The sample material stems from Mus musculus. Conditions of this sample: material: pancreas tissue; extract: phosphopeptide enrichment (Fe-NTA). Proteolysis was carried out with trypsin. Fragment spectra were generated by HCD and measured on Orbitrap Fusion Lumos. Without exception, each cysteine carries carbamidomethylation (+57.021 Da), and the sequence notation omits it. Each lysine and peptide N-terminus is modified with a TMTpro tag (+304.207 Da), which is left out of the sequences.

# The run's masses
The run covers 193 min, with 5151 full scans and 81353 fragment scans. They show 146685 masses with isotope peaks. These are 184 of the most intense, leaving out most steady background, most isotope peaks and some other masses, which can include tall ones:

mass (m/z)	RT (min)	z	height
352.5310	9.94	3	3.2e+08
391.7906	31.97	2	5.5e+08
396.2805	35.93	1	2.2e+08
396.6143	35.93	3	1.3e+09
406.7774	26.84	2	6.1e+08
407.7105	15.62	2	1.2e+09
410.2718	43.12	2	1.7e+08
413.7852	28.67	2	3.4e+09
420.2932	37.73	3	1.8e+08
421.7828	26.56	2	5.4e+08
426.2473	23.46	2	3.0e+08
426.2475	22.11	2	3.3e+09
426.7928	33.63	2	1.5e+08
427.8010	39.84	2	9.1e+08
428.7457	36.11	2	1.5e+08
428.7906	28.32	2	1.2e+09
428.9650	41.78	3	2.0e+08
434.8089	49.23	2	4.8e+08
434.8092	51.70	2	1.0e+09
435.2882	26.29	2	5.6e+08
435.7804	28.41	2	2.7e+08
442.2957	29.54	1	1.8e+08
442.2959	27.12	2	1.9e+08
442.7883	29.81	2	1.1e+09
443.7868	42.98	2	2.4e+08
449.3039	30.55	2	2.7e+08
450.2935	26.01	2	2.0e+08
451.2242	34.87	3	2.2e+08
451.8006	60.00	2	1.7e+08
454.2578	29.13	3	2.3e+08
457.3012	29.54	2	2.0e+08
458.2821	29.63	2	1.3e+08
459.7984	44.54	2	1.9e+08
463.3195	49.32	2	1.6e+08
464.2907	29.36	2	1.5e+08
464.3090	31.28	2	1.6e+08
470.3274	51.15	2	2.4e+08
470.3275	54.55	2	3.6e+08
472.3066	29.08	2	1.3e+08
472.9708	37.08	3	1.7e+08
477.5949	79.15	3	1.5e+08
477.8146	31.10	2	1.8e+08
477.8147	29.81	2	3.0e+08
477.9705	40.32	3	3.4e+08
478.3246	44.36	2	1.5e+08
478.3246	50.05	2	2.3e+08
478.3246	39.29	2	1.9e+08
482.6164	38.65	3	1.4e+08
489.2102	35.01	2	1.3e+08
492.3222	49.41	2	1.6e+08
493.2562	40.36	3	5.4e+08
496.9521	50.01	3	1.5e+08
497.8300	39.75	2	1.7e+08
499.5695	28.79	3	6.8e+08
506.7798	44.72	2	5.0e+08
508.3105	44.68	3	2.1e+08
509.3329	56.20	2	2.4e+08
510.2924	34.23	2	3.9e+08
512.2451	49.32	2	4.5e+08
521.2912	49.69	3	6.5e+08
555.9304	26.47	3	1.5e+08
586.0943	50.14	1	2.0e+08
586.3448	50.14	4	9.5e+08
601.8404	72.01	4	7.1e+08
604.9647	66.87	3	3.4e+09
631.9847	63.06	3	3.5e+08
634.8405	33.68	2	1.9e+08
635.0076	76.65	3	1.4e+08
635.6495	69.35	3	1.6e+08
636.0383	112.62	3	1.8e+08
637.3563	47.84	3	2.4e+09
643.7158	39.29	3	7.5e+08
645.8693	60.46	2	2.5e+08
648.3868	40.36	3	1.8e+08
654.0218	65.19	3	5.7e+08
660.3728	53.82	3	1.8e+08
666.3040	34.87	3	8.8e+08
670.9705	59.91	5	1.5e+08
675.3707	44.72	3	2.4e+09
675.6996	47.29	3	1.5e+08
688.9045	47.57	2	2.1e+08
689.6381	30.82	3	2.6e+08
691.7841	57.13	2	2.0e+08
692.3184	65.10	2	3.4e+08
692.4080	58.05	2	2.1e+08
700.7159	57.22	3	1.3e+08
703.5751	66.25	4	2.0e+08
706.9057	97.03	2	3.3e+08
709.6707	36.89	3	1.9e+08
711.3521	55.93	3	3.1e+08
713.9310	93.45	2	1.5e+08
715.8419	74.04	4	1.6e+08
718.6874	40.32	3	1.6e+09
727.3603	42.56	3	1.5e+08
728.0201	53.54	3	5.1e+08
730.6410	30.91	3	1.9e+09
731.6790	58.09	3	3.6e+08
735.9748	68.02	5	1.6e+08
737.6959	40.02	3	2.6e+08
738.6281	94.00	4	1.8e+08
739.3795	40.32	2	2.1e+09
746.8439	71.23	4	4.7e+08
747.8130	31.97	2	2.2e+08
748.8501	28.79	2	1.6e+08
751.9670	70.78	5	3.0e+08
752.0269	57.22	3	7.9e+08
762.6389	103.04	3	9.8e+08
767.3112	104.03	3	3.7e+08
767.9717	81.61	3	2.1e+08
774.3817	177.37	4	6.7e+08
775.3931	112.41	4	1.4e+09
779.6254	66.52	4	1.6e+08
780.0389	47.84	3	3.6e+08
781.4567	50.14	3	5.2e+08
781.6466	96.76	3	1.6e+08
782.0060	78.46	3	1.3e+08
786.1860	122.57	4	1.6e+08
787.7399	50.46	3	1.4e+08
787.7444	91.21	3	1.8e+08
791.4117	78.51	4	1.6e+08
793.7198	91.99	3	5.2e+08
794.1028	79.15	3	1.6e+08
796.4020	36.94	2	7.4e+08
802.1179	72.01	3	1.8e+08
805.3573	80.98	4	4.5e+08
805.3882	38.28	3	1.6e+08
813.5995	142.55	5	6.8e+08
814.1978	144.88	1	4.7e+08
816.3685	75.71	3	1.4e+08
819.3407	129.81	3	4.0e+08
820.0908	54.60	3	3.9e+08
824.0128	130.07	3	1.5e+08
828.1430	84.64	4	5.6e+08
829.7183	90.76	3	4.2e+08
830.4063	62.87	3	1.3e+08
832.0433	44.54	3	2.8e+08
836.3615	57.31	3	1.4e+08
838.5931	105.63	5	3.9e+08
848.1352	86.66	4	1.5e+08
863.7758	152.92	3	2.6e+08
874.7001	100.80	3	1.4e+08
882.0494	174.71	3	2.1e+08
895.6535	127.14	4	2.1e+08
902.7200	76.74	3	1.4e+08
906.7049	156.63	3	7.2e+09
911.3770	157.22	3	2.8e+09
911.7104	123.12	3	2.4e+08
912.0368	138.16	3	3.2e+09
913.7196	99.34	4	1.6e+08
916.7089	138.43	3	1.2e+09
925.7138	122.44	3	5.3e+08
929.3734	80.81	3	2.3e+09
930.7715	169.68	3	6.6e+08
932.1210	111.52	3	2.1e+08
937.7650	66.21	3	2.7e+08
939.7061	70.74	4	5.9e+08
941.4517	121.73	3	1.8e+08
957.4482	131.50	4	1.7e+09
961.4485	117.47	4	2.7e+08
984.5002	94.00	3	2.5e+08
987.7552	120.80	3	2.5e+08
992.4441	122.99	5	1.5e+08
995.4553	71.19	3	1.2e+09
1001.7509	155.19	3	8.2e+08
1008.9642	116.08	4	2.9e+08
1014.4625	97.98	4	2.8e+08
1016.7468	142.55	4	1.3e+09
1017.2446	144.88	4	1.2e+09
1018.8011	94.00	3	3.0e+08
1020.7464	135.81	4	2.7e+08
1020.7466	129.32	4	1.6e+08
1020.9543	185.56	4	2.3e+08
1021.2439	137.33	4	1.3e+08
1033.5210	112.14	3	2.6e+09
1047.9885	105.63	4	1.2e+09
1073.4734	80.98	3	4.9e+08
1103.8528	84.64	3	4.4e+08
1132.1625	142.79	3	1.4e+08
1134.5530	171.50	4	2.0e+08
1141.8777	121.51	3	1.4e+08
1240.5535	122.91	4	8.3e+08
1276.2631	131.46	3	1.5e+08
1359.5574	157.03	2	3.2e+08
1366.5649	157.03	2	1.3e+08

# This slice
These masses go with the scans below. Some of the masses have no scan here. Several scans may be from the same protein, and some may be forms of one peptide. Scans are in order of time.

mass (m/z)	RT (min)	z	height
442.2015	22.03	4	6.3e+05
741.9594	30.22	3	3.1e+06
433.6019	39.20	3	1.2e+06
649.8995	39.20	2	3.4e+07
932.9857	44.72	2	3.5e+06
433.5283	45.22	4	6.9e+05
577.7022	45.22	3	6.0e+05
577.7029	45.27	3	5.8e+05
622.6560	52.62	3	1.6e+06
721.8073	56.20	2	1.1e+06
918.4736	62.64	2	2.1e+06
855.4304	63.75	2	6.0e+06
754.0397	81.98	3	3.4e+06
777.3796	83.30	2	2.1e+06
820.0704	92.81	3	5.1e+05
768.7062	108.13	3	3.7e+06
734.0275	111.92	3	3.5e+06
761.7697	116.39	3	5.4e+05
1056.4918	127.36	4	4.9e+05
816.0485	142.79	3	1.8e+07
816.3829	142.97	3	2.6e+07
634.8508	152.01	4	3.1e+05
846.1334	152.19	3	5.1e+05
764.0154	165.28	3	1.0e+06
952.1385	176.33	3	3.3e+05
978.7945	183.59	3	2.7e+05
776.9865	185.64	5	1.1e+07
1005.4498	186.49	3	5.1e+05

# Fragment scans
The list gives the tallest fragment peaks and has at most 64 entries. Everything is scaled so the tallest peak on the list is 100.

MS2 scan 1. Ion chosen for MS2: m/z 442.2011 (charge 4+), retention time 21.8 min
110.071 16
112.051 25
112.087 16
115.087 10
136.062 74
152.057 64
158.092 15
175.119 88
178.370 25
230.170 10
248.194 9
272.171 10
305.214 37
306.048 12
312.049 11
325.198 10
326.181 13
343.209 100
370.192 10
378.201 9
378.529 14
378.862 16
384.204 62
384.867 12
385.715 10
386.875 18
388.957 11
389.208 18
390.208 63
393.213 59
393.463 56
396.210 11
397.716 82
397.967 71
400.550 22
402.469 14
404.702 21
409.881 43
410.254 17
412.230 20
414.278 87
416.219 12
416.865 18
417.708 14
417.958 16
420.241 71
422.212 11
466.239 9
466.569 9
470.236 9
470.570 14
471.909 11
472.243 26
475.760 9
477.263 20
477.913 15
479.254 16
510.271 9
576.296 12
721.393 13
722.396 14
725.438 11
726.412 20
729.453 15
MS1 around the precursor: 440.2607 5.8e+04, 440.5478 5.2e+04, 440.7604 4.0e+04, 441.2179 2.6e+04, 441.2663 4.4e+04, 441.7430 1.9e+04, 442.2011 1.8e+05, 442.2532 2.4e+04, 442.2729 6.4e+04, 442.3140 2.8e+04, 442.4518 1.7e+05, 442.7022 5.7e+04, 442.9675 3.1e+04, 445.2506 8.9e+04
Rank 1: DGHRYS[Phospho]RS[Phospho]PAR
ID confidence: 0.65
Next best: DGHRY[Phospho]SRS[Phospho]PAR [0.30]
The peaks do not settle the modification site.
Peak identities for the first candidate: 175.119 is y1, 343.209 is y3, 420.241 is b1, 477.263 is b2, 385.715 is b4(2+), 158.092 is y1-NH3, 325.198 is y3-H2O, 326.181 is y3-NH3, 412.230 is y4-H3PO4, 417.708 is precursor-H3PO4(4+), 110.071 is imm(H), 112.087 is imm(R-NH3), 305.214 is tag ion, 417.958 is precursor-H3PO4(4+) 13C

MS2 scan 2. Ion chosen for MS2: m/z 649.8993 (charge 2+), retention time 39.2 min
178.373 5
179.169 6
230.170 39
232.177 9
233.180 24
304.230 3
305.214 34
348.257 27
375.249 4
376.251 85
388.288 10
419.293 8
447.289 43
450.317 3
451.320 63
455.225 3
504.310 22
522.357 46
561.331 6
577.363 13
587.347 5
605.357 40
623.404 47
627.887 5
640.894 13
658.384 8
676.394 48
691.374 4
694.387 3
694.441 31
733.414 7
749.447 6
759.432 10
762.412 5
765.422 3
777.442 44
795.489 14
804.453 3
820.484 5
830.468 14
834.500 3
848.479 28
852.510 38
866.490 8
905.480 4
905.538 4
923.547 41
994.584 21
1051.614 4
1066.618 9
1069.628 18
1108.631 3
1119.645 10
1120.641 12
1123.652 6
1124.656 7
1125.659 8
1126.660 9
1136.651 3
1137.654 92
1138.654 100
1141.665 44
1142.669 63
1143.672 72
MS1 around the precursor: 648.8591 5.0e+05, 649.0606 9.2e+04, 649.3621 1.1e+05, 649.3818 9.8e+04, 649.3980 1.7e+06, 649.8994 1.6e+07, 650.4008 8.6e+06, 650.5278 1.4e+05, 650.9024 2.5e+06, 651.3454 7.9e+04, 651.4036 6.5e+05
Rank 1: AAGTATAK
ID confidence: 0.99
Peak identities: 451.320 is y1, 522.357 is y2, 623.404 is y3, 694.441 is y4, 795.489 is y5, 852.510 is y6, 923.547 is y7, 376.251 is b1, 447.289 is b2, 504.310 is b3, 605.357 is b4, 676.394 is b5, 777.442 is b6, 848.479 is b7, 834.500 is y6-H2O, 905.538 is y7-H2O, 587.347 is b4-H2O, 658.384 is b5-H2O, 759.432 is b6-H2O, 830.468 is b7-H2O, 348.257 is a1, 419.293 is a2, 577.363 is a4, 749.447 is a6, 820.484 is a7, 640.894 is precursor-H2O(2+), 305.214 is tag ion

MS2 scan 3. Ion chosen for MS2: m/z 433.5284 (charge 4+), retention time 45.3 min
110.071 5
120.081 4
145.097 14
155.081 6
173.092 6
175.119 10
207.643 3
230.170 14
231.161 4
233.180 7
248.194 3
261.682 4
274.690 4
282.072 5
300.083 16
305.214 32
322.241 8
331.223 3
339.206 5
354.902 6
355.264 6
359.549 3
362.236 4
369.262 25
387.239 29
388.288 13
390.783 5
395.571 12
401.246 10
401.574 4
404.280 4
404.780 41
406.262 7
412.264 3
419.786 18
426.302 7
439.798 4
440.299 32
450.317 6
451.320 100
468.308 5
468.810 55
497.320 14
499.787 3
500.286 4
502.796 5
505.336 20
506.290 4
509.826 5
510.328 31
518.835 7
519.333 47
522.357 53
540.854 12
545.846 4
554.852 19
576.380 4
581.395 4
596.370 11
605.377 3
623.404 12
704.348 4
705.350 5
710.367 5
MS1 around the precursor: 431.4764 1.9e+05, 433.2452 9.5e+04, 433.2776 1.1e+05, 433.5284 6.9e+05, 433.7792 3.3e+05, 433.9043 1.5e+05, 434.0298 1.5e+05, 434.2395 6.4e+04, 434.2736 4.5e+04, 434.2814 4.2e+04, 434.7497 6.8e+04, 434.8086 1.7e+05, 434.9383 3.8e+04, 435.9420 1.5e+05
Against scan 2, the neutral mass is about 432.30 Da heavier. The peaks in common include that scan's y1, y2 and y3.
Rank 1: KAAGTATAK
ID confidence: 0.99
Peak identities: 451.320 is y1, 522.357 is y2, 261.682 is y2(2+), 623.404 is y3, 369.262 is b1(2+), 404.780 is b2(2+), 440.299 is b3(2+), 468.810 is b4(2+), 519.333 is b5(2+), 554.852 is b6(2+), 605.377 is b7(2+), 505.336 is y2-NH3, 510.328 is b5-H2O(2+), 545.846 is b6-H2O(2+), 596.370 is b7-H2O(2+), 145.097 is TA-CO internal, 155.081 is TA-H2O internal, 173.092 is TA internal, 305.214 is tag ion

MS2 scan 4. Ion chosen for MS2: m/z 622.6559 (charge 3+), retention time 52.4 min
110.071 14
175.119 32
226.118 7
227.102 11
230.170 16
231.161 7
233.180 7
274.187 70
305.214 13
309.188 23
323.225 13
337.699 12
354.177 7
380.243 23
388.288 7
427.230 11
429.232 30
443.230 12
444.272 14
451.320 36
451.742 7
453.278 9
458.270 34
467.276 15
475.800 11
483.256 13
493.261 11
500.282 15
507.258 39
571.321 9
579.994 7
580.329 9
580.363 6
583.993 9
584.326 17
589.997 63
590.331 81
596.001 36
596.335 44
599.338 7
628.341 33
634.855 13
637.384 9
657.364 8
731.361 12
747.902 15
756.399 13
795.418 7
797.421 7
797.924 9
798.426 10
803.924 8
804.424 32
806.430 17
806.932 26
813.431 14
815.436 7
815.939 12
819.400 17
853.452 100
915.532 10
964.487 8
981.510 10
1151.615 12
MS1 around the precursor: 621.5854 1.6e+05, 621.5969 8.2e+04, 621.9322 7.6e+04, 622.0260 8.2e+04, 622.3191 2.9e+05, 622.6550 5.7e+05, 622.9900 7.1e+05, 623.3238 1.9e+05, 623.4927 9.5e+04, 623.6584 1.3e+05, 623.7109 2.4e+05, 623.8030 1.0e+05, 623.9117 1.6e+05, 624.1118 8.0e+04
Rank 1: RSS[Phospho]GLQPQGAPEVR
ID confidence: 0.75
Next best: RS[Phospho]SGLQPQGAPEVR [0.25]
The peaks do not settle the modification site.
Peak identities for the first candidate: 175.119 is y1, 274.187 is y2, 500.282 is y4, 571.321 is y5, 628.341 is y6, 756.399 is y7, 853.452 is y8, 427.230 is y8(2+), 981.510 is y9, 1151.615 is y11, 231.161 is b1(2+), 443.230 is b5(2+), 507.258 is b6(2+), 483.256 is y4-NH3, 964.487 is y9-NH3, 309.188 is b3-H3PO4(2+), 337.699 is b4-H3PO4(2+), 915.532 is b6-H3PO4, 458.270 is b6-H3PO4(2+), 599.338 is b9-H3PO4(2+), 634.855 is b10-H3PO4(2+), 747.902 is b12-H3PO4(2+), 589.997 is precursor-H3PO4(3+), 226.118 is QP internal, 227.102 is PE internal, 354.177 is QPQ internal, 305.214 is tag ion, 590.331 is precursor-H3PO4(3+) 13C

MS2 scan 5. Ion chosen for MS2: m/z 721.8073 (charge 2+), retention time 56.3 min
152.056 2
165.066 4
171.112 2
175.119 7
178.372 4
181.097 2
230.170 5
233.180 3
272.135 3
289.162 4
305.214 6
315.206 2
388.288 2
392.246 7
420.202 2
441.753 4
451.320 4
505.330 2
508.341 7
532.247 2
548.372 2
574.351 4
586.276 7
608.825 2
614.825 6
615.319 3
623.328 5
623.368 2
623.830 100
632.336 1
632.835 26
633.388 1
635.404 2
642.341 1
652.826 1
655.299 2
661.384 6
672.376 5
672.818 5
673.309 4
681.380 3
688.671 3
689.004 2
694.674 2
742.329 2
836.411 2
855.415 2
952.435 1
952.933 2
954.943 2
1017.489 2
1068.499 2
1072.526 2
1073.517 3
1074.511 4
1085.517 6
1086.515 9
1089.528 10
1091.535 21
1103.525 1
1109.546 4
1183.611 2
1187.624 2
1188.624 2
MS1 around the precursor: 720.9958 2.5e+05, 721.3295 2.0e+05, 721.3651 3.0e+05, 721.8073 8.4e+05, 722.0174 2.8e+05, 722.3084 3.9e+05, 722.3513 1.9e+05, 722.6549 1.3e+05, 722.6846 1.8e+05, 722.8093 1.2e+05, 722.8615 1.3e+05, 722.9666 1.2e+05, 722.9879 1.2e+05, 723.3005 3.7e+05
Rank 1: SIS[Phospho]SPS[Phospho]MNR
ID confidence: 0.85
Peak identities: 175.119 is y1, 289.162 is y2, 420.202 is y3, 392.246 is b1, 505.330 is b2, 272.135 is y2-NH3, 586.276 is y5-H3PO4, 673.309 is y6-H3PO4, 574.351 is b3-H3PO4, 661.384 is b4-H3PO4, 672.818 is precursor-H3PO4(2+), 305.214 is tag ion

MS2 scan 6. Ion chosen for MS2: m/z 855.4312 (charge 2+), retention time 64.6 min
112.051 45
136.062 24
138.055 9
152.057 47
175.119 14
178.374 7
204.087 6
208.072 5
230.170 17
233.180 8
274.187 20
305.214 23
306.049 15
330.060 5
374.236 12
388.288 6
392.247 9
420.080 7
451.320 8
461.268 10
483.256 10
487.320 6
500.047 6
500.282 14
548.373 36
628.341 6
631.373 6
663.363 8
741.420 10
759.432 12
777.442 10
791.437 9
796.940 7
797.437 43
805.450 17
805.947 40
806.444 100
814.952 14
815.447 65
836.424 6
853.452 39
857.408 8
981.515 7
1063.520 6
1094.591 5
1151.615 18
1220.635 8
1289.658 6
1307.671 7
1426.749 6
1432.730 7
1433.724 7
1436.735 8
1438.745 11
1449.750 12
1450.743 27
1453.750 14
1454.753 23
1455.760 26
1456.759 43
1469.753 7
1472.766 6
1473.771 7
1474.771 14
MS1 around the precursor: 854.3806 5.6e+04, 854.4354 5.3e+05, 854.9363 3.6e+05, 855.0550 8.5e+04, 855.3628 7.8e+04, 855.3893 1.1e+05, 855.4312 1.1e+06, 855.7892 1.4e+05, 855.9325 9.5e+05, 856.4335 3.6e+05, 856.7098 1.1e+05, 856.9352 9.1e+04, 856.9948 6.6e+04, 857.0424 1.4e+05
Rank 1: SS[Phospho]GLQPQGAPEVR
ID confidence: 0.95
Next best: S[Phospho]SGLQPQGAPEVR [0.05]
The peaks do not settle the modification site.
Peak identities for the first candidate: 175.119 is y1, 274.187 is y2, 500.282 is y4, 628.341 is y6, 853.452 is y8, 981.515 is y9, 1094.591 is y10, 1151.615 is y11, 392.247 is b1, 857.408 is b5, 483.256 is y4-NH3, 836.424 is y8-NH3, 1220.635 is y12-H3PO4, 461.268 is b2-H3PO4, 631.373 is b4-H3PO4, 759.432 is b5-H3PO4, 806.444 is precursor-H3PO4(2+), 305.214 is tag ion

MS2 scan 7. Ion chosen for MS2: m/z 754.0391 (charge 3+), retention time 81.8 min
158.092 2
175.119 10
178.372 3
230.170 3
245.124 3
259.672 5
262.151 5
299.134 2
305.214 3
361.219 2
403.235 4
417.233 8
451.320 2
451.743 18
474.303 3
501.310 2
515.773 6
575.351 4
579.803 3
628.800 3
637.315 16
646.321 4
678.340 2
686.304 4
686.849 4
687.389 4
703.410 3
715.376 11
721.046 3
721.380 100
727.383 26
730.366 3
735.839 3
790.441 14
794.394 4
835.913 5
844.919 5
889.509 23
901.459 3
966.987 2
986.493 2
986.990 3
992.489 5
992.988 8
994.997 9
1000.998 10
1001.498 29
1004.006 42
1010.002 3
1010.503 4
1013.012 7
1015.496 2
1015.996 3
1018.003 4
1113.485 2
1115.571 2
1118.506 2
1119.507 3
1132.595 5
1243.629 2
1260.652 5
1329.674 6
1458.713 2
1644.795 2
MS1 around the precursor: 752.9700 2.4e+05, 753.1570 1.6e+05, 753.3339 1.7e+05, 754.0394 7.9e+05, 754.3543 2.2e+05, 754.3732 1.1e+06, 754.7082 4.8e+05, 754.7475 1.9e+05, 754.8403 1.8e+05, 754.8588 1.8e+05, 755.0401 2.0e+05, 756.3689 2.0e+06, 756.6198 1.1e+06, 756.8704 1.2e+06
Rank 1: GRWES[Phospho]QQDVSQTLVSR
ID confidence: 0.99
Peak identities: 175.119 is y1, 262.151 is y2, 361.219 is y3, 474.303 is y4, 575.351 is y5, 703.410 is y6, 790.441 is y7, 889.509 is y8, 1132.595 is y10, 1260.652 is y11, 259.672 is b2(2+), 417.233 is b4(2+), 686.304 is b8(2+), 735.839 is b9(2+), 158.092 is y1-NH3, 245.124 is y2-NH3, 1115.571 is y10-NH3, 1243.629 is y11-NH3, 1329.674 is y12-H3PO4, 1458.713 is y13-H3PO4, 1644.795 is y14-H3PO4, 501.310 is b2-NH3, 687.389 is b3-NH3, 451.743 is b5-H3PO4(2+), 515.773 is b6-H3PO4(2+), 579.803 is b7-H3PO4(2+), 637.315 is b8-H3PO4(2+), 686.849 is b9-H3PO4(2+), 730.366 is b10-H3PO4(2+), 794.394 is b11-H3PO4(2+), 844.919 is b12-H3PO4(2+), 901.459 is b13-H3PO4(2+), 721.380 is precursor-H3PO4(3+), 305.214 is tag ion

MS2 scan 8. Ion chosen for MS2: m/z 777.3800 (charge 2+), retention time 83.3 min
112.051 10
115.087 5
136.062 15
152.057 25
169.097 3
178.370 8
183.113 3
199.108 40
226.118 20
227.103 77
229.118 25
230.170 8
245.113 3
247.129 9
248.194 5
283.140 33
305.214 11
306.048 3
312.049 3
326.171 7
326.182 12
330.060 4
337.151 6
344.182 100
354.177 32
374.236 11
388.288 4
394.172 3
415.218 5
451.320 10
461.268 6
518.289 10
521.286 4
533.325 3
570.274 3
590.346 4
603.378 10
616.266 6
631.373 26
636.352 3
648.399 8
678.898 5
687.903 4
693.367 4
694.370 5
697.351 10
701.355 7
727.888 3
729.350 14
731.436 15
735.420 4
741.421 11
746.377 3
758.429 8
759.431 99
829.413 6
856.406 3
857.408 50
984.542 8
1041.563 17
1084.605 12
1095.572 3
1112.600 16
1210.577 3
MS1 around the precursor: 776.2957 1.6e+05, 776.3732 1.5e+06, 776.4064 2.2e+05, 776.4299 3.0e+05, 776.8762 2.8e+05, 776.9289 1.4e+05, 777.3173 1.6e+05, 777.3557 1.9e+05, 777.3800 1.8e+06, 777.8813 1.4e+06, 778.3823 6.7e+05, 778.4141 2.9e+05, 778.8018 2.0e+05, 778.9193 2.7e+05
Compared with scan 6, this peptide measures about 156.10 Da lighter. Shared peaks include scan 6's b5. Shifted by that mass: scan 6's y4 to 344.182 (y3 here), y8 to 697.351 (y7 here).
Rank 1: S[Phospho]SGLQPQGAPEV
ID confidence: 0.70
Next best: SS[Phospho]GLQPQGAPEV [0.30]
The peaks do not settle the modification site.
Peak identities for the first candidate: 247.129 is y2, 344.182 is y3, 415.218 is y4, 697.351 is y7, 616.266 is b3, 729.350 is b4, 857.408 is b5, 1210.577 is b9, 229.118 is y2-H2O, 326.171 is y3-H2O, 461.268 is b2-H3PO4, 518.289 is b3-H3PO4, 631.373 is b4-H3PO4, 759.431 is b5-H3PO4, 984.542 is b7-H3PO4, 1041.563 is b8-H3PO4, 1112.600 is b9-H3PO4, 701.355 is a4, 829.413 is a5, 169.097 is AP internal, 199.108 is PE-CO internal, 226.118 is QP internal, 227.103 is PE internal, 283.140 is PQG internal, 354.177 is QPQ internal, 305.214 is tag ion

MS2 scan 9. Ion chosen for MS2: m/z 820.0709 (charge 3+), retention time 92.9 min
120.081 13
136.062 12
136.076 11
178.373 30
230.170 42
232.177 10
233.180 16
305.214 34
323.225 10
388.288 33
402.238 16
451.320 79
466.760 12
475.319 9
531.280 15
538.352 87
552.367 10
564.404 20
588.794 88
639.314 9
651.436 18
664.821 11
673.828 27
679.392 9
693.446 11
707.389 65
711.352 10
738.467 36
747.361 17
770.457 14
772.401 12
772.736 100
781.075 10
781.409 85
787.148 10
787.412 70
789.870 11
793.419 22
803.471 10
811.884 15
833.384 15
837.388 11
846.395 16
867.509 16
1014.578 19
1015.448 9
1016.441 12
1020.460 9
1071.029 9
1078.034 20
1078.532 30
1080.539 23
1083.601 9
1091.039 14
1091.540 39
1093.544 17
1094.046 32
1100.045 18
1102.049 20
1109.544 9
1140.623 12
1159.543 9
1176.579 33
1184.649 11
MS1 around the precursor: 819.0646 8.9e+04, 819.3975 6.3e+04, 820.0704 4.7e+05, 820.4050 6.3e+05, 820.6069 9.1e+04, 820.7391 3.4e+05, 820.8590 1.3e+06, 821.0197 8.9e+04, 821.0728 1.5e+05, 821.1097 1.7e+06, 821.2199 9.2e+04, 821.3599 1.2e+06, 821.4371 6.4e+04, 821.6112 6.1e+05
Rank 1: GLGRDEEDTS[Phospho]FESLSK
ID confidence: 0.98
Peak identities: 451.320 is y1, 538.352 is y2, 651.436 is y3, 738.467 is y4, 867.509 is y5, 1014.578 is y6, 475.319 is b2, 803.471 is b5, 402.238 is b5(2+), 466.760 is b6(2+), 531.280 is b7(2+), 1176.579 is b8, 588.794 is b8(2+), 639.314 is b9(2+), 1083.601 is y7-H3PO4, 1184.649 is y8-H3PO4, 673.828 is b10-H3PO4(2+), 747.361 is b11-H3PO4(2+), 811.884 is b12-H3PO4(2+), 787.412 is precursor-H3PO4(3+), 120.081 is imm(F), 305.214 is tag ion

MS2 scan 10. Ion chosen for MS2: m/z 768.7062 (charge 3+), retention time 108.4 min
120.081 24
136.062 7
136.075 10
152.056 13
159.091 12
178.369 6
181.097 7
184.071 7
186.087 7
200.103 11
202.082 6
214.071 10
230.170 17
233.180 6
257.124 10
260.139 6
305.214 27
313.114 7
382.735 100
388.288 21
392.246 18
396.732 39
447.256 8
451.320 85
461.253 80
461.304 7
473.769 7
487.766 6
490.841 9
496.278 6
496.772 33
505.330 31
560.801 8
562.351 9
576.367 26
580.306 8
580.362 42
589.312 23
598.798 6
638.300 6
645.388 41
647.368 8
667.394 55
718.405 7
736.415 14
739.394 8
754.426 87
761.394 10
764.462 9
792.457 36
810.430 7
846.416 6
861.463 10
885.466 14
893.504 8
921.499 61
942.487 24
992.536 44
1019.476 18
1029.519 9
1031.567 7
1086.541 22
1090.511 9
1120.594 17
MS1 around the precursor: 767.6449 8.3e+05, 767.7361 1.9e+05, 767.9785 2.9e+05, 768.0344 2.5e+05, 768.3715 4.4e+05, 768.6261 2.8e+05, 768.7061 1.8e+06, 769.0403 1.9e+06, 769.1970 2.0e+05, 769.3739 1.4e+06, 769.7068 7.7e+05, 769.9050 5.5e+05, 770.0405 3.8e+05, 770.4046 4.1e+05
Rank 1: SLAS[Phospho]FEAQGSGMSSEK
ID confidence: 0.99
Peak identities: 451.320 is y1, 580.362 is y2, 667.394 is y3, 754.426 is y4, 885.466 is y5, 942.487 is y6, 1029.519 is y7, 1086.541 is y8, 392.246 is b1, 505.330 is b2, 576.367 is b3, 1019.476 is b6, 1090.511 is b7, 562.351 is y2-H2O, 736.415 is y4-H2O, 598.798 is y9-H2O(2+), 645.388 is b4-H3PO4, 792.457 is b5-H3PO4, 921.499 is b6-H3PO4, 992.536 is b7-H3PO4, 1120.594 is b8-H3PO4, 184.071 is GSG-H2O internal, 186.087 is QG internal, 200.103 is AQ internal, 202.082 is GSG internal, 257.124 is AQG internal, 120.081 is imm(F), 305.214 is tag ion

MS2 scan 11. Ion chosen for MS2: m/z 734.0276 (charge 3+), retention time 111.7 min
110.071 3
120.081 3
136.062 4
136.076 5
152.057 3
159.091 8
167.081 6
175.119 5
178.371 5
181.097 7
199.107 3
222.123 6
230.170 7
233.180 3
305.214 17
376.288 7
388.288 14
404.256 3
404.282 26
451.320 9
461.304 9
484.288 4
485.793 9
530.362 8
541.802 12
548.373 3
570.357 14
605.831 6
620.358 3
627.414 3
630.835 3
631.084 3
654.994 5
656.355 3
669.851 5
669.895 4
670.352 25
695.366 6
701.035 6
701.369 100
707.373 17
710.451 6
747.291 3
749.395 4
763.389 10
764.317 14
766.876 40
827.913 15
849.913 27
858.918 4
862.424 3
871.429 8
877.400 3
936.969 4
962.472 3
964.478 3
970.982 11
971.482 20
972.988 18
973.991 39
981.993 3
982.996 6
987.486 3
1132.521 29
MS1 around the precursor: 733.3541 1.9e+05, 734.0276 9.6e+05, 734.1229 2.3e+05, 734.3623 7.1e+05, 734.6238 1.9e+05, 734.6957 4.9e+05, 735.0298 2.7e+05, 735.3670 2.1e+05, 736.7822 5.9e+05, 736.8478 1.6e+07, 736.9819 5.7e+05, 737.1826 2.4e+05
Rank 1: VPS[Phospho]PFRPSALPGMCGSR
ID confidence: 0.90
Peak identities: 175.119 is y1, 764.317 is y7, 877.400 is y8, 1132.521 is y11, 766.876 is y14(2+), 404.282 is b1, 747.291 is y7-NH3, 849.913 is y16-H3PO4(2+), 570.357 is b3-H3PO4, 485.793 is b6-H3PO4(2+), 669.895 is b10-H3PO4(2+), 376.288 is a1, 701.369 is precursor-H3PO4(3+), 656.355 is PFRPSA internal, 120.081 is imm(F), 305.214 is tag ion

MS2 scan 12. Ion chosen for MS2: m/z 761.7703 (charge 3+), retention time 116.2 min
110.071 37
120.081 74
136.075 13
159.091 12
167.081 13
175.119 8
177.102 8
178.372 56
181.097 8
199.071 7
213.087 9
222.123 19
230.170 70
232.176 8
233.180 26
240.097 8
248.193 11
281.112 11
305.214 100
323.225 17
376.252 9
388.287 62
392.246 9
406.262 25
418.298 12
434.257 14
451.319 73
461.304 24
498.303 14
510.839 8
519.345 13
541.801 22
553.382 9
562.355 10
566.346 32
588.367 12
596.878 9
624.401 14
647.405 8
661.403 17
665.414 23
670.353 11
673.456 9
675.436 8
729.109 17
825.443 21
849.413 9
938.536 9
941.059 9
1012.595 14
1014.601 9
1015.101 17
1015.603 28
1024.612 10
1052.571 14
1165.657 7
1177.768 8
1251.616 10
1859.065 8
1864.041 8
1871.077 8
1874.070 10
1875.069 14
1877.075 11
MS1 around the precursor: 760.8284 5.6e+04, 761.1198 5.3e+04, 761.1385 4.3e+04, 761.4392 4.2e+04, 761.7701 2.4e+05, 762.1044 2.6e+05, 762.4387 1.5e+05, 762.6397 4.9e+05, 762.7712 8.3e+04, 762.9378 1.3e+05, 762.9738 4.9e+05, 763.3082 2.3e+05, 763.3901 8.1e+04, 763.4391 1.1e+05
Rank 1: TLS[Phospho]KLNLCVDK
ID confidence: 0.99
Peak identities: 451.319 is y1, 566.346 is y2, 665.414 is y3, 825.443 is y4, 938.536 is y5, 1052.571 is y6, 1165.657 is y7, 406.262 is b1, 519.345 is b2, 647.405 is y3-H2O, 588.367 is b3-H3PO4, 510.839 is b4-H3PO4(2+), 624.401 is b6-H3PO4(2+), 729.109 is precursor-H3PO4(3+), 305.214 is tag ion

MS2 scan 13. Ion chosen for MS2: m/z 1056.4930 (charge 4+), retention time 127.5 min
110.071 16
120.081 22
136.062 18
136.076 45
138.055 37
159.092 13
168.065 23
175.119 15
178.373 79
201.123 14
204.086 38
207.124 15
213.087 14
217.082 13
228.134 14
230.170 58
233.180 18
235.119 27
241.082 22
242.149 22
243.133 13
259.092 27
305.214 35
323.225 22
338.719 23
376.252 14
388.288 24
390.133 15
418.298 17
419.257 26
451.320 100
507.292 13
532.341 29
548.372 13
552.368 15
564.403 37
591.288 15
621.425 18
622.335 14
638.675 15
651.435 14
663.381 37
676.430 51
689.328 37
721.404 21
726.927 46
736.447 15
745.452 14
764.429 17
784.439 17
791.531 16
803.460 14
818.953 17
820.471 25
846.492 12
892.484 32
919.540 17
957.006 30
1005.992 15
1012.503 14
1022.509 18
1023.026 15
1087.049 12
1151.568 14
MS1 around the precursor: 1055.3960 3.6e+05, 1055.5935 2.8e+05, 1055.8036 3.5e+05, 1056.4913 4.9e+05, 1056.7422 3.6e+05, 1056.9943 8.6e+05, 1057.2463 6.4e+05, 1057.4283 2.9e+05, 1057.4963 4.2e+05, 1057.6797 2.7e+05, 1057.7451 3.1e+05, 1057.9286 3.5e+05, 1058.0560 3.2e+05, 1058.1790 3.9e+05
Rank 1: NIMTQQKDS[Phospho]FEMEEVQSTEGEAPHVPATCQL
ID confidence: 0.90
Peak identities: 689.328 is y6, 1022.509 is y9, 419.257 is b1, 532.341 is b2, 663.381 is b3, 764.429 is b4, 892.484 is b5, 726.927 is b7(2+), 784.439 is b8(2+), 1005.992 is b11(2+), 242.149 is y2-H2O, 243.133 is y2-NH3, 818.953 is b9-H3PO4(2+), 957.006 is b11-H3PO4(2+), 1087.049 is b13-H3PO4(2+), 1151.568 is b14-H3PO4(2+), 390.133 is EME internal, 110.071 is imm(H), 120.081 is imm(F), 305.214 is tag ion

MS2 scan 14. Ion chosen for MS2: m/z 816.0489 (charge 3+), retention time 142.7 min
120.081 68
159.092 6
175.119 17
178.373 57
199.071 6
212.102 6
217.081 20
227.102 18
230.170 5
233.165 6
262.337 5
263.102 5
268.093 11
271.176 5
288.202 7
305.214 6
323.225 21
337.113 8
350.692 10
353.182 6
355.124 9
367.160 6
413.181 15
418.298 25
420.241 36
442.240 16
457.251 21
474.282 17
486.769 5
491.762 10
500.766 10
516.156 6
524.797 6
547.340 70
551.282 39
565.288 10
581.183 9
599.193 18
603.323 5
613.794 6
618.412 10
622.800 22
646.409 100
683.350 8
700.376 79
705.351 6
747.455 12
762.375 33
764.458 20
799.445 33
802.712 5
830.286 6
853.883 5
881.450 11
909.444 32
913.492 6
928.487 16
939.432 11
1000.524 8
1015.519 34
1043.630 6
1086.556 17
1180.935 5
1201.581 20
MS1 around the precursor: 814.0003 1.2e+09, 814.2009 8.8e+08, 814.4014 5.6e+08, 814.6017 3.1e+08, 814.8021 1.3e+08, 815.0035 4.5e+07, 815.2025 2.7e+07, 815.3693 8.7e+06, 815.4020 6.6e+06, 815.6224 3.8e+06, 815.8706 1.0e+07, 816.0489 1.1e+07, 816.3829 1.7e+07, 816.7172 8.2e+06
Rank 1: LEVTS[Phospho]DSEDASEVPEWLR
ID confidence: 0.75
Next best: LEVTSDS[Phospho]EDASEVPEWLR [0.20]
The peaks do not settle the modification site.
Peak identities for the first candidate: 175.119 is y1, 288.202 is y2, 474.282 is y3, 603.323 is y4, 700.376 is y5, 350.692 is y5(2+), 799.445 is y6, 928.487 is y7, 1015.519 is y8, 1086.556 is y9, 1201.581 is y10, 418.298 is b1, 547.340 is b2, 646.409 is b3, 747.455 is b4, 271.176 is y2-NH3, 457.251 is y3-NH3, 683.350 is y5-NH3, 618.412 is a3, 199.071 is SE-H2O internal, 217.081 is SE internal, 227.102 is PE internal, 413.181 is PEW internal, 159.092 is imm(W), 305.214 is tag ion

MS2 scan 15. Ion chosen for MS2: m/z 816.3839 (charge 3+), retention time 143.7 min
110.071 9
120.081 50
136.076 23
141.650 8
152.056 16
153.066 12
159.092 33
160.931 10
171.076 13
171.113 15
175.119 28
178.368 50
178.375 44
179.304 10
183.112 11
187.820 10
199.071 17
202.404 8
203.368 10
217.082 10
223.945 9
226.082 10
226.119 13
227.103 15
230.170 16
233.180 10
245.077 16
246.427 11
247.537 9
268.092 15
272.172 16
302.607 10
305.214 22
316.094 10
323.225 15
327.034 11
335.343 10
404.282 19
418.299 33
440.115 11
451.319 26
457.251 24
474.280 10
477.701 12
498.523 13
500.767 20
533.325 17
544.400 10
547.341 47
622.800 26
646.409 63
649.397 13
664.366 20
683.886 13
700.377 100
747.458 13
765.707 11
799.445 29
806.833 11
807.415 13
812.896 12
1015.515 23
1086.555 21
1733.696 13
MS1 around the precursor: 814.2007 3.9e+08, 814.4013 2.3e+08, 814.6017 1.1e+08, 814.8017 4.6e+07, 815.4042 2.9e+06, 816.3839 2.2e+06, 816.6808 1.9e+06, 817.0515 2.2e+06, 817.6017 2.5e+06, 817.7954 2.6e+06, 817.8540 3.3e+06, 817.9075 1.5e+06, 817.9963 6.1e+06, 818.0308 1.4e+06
Rank 1: LEVTS[Phospho]DSEDASEVPEWLR picked at isotope +1
ID confidence: 0.55
Next best: LEVTSDS[Phospho]EDASEVPEWLR picked at isotope +1 [0.40]
The peaks do not settle the modification site.
Peak identities for the first candidate: 175.119 is y1, 474.280 is y3, 700.377 is y5, 799.445 is y6, 1015.515 is y8, 1086.555 is y9, 418.299 is b1, 547.341 is b2, 646.409 is b3, 747.458 is b4, 457.251 is y3-NH3, 159.092 is imm(W), 305.214 is tag ion

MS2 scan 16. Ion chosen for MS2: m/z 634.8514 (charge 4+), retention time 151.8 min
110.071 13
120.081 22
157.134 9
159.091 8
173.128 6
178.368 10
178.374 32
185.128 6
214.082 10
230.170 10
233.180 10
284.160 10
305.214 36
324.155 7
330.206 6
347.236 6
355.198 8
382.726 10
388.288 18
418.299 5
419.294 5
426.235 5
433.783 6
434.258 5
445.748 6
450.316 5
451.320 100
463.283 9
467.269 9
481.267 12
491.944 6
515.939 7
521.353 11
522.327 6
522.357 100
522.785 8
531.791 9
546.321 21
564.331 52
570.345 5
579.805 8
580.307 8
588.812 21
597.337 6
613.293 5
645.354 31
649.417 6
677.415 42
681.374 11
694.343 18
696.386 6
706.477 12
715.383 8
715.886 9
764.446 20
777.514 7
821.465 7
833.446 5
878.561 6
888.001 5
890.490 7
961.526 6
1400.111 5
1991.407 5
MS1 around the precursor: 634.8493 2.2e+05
Rank 1: SATISGS[Phospho]ATNLASLTAALAK
ID confidence: 0.99
Peak identities: 451.320 is y1, 522.357 is y2, 706.477 is y4, 777.514 is y5, 878.561 is y6, 463.283 is b2, 564.331 is b3, 677.415 is b4, 764.446 is b5, 821.465 is b6, 546.321 is b3-H2O, 890.490 is b7-H3PO4, 961.526 is b8-H3PO4, 649.417 is a4, 157.134 is LA-CO internal, 185.128 is LA internal, 305.214 is tag ion

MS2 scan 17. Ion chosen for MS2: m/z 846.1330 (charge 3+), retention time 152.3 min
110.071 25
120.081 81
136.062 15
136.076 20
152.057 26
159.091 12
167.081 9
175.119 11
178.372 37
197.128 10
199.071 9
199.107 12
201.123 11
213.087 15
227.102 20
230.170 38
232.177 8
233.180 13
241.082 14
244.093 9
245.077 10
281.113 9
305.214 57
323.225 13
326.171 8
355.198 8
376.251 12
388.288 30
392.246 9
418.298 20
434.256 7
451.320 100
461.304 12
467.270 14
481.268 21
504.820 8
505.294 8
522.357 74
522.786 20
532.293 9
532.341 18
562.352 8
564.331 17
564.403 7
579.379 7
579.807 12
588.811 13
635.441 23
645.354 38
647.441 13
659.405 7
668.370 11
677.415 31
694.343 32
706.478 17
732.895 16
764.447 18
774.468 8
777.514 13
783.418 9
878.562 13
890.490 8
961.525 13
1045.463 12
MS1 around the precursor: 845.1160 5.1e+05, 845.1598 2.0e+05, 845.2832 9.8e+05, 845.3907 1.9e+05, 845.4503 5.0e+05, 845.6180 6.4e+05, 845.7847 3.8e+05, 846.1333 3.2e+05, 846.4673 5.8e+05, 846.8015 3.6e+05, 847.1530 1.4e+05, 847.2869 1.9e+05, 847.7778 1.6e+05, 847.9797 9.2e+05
The same neutral mass as scan 16, in a different charge state. Shared peaks include that scan's b3, b4, b5, y1, y2, y4, y5 and y6.
Rank 1: SATISGS[Phospho]ATNLASLTAALAK
ID confidence: 0.90
Next best: SATIS[Phospho]GSATNLASLTAALAK [0.05]
The peaks do not settle the modification site.
Peak identities for the first candidate: 451.320 is y1, 522.357 is y2, 635.441 is y3, 706.478 is y4, 777.514 is y5, 878.562 is y6, 392.246 is b1, 564.331 is b3, 677.415 is b4, 764.447 is b5, 659.405 is b4-H2O, 890.490 is b7-H3PO4, 961.525 is b8-H3PO4, 305.214 is tag ion

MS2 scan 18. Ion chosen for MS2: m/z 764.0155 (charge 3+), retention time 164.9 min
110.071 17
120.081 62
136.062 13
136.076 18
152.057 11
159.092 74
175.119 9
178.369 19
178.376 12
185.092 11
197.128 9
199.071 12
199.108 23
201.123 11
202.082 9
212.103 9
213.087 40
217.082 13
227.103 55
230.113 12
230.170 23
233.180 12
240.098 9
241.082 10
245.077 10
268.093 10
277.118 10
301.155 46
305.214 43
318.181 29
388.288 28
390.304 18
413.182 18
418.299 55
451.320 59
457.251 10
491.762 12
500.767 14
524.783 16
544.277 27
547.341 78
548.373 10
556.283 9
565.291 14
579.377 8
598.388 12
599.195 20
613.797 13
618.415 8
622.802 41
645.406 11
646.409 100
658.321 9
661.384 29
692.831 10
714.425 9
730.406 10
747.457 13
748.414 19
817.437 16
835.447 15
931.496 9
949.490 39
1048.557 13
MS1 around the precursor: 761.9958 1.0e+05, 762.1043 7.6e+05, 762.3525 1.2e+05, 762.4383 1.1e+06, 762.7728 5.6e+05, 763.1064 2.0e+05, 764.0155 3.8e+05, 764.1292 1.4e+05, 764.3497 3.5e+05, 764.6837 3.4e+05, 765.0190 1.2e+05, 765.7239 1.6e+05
Rank 1: LEVTS[Phospho]DSEDASEVPEWL
ID confidence: 0.50
Next best: LEVTSDS[Phospho]EDASEVPEWL [0.30]
The peaks do not settle the modification site.
Peak identities for the first candidate: 318.181 is y2, 544.277 is y4, 418.299 is b1, 547.341 is b2, 646.409 is b3, 747.457 is b4, 390.304 is a1, 618.415 is a3, 413.182 is PEW internal, 159.092 is imm(W), 305.214 is tag ion

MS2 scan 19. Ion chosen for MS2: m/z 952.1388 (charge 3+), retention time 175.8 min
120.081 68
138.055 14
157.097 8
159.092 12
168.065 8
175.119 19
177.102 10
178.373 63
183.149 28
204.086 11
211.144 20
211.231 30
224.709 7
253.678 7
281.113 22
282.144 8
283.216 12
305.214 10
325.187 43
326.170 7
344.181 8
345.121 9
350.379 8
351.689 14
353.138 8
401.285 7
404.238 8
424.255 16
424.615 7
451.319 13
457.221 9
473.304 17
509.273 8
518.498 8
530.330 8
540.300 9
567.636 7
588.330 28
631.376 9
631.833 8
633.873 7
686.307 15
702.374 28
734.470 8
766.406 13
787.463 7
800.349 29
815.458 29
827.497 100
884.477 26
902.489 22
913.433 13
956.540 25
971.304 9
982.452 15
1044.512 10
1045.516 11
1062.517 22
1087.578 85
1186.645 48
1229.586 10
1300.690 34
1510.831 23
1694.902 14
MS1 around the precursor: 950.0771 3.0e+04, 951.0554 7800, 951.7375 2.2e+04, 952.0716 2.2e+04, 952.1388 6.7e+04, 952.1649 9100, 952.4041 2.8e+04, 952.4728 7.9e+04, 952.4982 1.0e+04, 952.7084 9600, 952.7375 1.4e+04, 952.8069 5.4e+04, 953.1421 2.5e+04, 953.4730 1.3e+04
Rank 1: S[Phospho]VDNLSCPSPLNVMEPVTELIR
ID confidence: 0.99
Peak identities: 175.119 is y1, 401.285 is y3, 530.330 is y4, 631.376 is y5, 827.497 is y7, 956.540 is y8, 1087.578 is y9, 1186.645 is y10, 1300.690 is y11, 1510.831 is y13, 1694.902 is y15, 686.307 is b3, 800.349 is b4, 913.433 is b5, 473.304 is b2-H3PO4, 588.330 is b3-H3PO4, 702.374 is b4-H3PO4, 815.458 is b5-H3PO4, 902.489 is b6-H3PO4, 982.452 is b6-H2O, 1062.517 is b7-H3PO4, 183.149 is PL-CO internal, 211.144 is PL internal, 282.144 is PSP internal, 325.187 is PLN internal, 326.170 is EPV internal, 344.181 is TEL internal, 345.121 is SCP internal, 424.255 is PLNV internal, 509.273 is PSPLN internal, 540.300 is PVTEL internal, 305.214 is tag ion

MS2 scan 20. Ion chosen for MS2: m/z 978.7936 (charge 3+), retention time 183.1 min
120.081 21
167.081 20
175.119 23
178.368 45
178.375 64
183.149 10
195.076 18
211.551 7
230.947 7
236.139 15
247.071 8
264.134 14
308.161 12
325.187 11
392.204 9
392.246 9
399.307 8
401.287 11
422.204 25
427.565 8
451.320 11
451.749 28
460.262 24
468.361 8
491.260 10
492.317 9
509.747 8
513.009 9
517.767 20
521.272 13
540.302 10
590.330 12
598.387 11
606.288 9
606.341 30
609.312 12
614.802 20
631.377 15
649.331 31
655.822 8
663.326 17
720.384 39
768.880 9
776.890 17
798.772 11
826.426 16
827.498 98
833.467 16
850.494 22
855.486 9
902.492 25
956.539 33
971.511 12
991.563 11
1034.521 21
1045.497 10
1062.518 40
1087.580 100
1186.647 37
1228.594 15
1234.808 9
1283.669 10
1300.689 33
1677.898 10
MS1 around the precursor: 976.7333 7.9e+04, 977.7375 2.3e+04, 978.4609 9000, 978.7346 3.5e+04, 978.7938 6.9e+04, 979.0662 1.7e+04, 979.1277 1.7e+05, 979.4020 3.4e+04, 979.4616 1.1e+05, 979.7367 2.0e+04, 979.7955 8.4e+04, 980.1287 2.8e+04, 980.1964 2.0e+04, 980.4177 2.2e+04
Relative to scan 19, this peptide measures about 79.96 Da heavier. Shared peaks include scan 19's y1, y3, y5, y7, y8, y9, y10 and y11.
Rank 1: SVDNLS[Phospho]CPS[Phospho]PLNVMEPVTELIR
ID confidence: 0.99
Peak identities: 175.119 is y1, 401.287 is y3, 631.377 is y5, 827.498 is y7, 956.539 is y8, 1087.580 is y9, 1186.647 is y10, 1300.689 is y11, 392.246 is b1, 606.341 is b3, 720.384 is b4, 833.467 is b5, 1283.669 is y11-NH3, 902.492 is b6-H3PO4, 1062.518 is b7-H3PO4, 325.187 is PLN internal, 540.302 is PVTEL internal

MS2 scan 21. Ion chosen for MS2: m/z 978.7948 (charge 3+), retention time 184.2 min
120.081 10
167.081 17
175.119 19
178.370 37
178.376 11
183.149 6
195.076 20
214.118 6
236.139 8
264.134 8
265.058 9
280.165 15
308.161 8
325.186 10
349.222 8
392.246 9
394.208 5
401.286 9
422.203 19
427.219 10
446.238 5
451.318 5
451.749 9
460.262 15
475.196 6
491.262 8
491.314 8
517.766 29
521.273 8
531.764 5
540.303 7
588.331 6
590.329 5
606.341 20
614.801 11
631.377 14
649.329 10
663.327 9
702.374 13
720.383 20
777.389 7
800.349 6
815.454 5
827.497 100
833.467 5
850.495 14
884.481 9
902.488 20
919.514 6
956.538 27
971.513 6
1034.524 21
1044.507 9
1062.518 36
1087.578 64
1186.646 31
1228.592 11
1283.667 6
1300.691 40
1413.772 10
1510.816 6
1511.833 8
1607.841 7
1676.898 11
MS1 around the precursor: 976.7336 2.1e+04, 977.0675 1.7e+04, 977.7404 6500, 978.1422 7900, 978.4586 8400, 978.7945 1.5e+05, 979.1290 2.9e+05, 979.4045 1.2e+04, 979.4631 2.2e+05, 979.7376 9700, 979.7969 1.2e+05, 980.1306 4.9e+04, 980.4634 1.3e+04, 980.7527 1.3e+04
The same precursor as scan 20. Shared peaks include scan 20's y1, y3, y5, y7, y8, y9, y10 and y11.
Rank 1: SVDNLS[Phospho]CPS[Phospho]PLNVMEPVTELIR
ID confidence: 0.99
Peak identities: 175.119 is y1, 401.286 is y3, 631.377 is y5, 827.497 is y7, 956.538 is y8, 1087.578 is y9, 1186.646 is y10, 1300.691 is y11, 1413.772 is y12, 1510.816 is y13, 392.246 is b1, 491.314 is b2, 606.341 is b3, 720.383 is b4, 833.467 is b5, 1283.667 is y11-NH3, 1676.898 is y15-H3PO4, 588.331 is b3-H2O, 702.374 is b4-H2O, 815.454 is b5-H2O, 902.488 is b6-H3PO4, 1062.518 is b7-H3PO4, 214.118 is NV internal, 265.058 is PS[Phospho] internal, 325.186 is PLN internal, 427.219 is EPVT internal, 475.196 is PS[Phospho]PL internal, 540.303 is PVTEL internal

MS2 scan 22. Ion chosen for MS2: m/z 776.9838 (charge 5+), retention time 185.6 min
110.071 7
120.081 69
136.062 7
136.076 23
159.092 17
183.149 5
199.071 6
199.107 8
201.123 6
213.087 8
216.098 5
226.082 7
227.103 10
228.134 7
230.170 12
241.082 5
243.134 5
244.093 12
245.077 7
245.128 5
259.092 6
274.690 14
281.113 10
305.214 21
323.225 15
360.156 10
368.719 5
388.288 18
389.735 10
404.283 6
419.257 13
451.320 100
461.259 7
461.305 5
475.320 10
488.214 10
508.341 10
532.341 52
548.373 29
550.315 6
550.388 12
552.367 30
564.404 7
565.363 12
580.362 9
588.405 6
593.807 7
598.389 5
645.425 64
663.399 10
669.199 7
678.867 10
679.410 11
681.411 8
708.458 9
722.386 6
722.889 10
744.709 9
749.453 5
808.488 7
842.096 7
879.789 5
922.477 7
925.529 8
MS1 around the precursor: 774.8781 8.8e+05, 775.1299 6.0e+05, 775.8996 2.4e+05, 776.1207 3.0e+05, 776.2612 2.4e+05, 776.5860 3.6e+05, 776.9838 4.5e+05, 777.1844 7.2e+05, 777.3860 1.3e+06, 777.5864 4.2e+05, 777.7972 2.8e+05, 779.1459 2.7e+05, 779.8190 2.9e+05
Rank 1: no confident match

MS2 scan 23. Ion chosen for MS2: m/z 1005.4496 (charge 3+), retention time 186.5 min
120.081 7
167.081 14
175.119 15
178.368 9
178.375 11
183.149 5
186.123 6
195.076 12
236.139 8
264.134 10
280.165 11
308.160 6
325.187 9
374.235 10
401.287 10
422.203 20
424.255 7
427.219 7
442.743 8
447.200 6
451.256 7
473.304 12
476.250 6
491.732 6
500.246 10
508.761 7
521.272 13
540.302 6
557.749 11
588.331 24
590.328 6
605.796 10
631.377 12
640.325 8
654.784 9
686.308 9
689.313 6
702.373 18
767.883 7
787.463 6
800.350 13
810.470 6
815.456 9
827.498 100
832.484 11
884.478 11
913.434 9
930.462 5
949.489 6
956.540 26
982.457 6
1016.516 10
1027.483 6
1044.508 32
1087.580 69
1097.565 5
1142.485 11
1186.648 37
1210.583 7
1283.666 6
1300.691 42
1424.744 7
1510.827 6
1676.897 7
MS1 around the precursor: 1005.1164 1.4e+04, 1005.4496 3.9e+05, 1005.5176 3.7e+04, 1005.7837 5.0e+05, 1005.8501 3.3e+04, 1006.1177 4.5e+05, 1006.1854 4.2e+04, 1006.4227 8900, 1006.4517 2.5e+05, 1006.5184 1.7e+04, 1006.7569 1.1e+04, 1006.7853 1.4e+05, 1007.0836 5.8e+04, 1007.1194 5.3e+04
Compared with scan 21, the neutral mass is about 79.96 Da heavier. Shared peaks include that scan's y3, y5, y7, y8, y9, y10, y11 and y13. Shifted by that mass: that scan's b3 to 686.308, b4 to 800.350, b5 to 913.434.
Rank 1: S[Phospho]VDNLS[Phospho]CPS[Phospho]PLNVMEPVTELIR
ID confidence: 0.98
Peak identities: 175.119 is y1, 401.287 is y3, 631.377 is y5, 827.498 is y7, 956.540 is y8, 1087.580 is y9, 1186.648 is y10, 1300.691 is y11, 1510.827 is y13, 686.308 is b3, 800.350 is b4, 913.434 is b5, 810.470 is y7-NH3, 1283.666 is y11-NH3, 1676.897 is y15-H3PO4, 473.304 is b2-H3PO4, 588.331 is b3-H3PO4, 702.373 is b4-H3PO4, 815.456 is b5-H3PO4, 982.457 is b6-H3PO4, 1142.485 is b7-H3PO4, 325.187 is PLN internal, 424.255 is PLNV internal, 427.219 is EPVT internal, 540.302 is PVTEL internal

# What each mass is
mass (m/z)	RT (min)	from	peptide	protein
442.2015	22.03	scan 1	DGHRYS[Phospho]RS[Phospho]PAR (site uncertain)	Clasrp
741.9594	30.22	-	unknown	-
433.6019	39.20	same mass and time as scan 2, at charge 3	AAGTATAK	H1-4
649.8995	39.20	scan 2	AAGTATAK	H1-4
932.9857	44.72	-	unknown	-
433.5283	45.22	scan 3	KAAGTATAK	H1-4
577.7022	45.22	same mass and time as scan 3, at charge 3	KAAGTATAK	H1-4
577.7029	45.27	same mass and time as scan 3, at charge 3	KAAGTATAK	H1-4
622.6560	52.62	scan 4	RSS[Phospho]GLQPQGAPEVR (site uncertain)	Kif13b
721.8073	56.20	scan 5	SIS[Phospho]SPS[Phospho]MNR	Kif13b
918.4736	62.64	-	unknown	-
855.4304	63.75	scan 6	SS[Phospho]GLQPQGAPEVR (site uncertain)	Kif13b
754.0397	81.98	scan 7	GRWES[Phospho]QQDVSQTLVSR	Kif13b
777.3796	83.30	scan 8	S[Phospho]SGLQPQGAPEV (site uncertain)	Kif13b
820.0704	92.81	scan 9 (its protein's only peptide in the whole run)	GLGRDEEDTS[Phospho]FESLSK	Tank (rests on one peptide)
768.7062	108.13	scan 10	SLAS[Phospho]FEAQGSGMSSEK	Itprid2
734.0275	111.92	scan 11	VPS[Phospho]PFRPSALPGMCGSR	Itprid2
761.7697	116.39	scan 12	TLS[Phospho]KLNLCVDK	Itprid2
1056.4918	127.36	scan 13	NIMTQQKDS[Phospho]FEMEEVQSTEGEAPHVPATCQL	Itprid2
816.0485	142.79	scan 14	LEVTS[Phospho]DSEDASEVPEWLR (site uncertain)	Kif13b
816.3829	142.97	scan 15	LEVTS[Phospho]DSEDASEVPEWLR picked at isotope +1 (site uncertain)	Kif13b
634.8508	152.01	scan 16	SATISGS[Phospho]ATNLASLTAALAK	Kif13b
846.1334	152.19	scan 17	SATISGS[Phospho]ATNLASLTAALAK (site uncertain)	Kif13b
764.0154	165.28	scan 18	LEVTS[Phospho]DSEDASEVPEWL (uncertain)	Kif13b, if the peptide is right
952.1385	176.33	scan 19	S[Phospho]VDNLSCPSPLNVMEPVTELIR	Itprid2
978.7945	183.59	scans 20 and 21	SVDNLS[Phospho]CPS[Phospho]PLNVMEPVTELIR	Itprid2
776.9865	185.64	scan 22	unknown	-
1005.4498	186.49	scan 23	S[Phospho]VDNLS[Phospho]CPS[Phospho]PLNVMEPVTELIR	Itprid2

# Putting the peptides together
- Scans 2 and 3: 2 peptides of Histone H1.4 (H1-4, P43274). These scans cover residues 140-148 of its 219 residues.
- Scans 4, 5, 6, 7, 8, 14, 15, 16 and 17: 7 peptides of Kinesin family member 13B (Kif13b, A0A286YCV9). These scans cover residues 1378-1386, 1405-1420, 1705-1722, 1797-1810 and 1812-1831 of its 1847 residues. Scan 18 may belong here too.
- Scans 10, 11, 12, 13, 19, 20, 21 and 23: 5 peptides of Protein ITPRID2 (Itprid2, Q922B9). These scans cover residues 297-307, 457-487, 664-679 and 1034-1072 of its 1252 residues.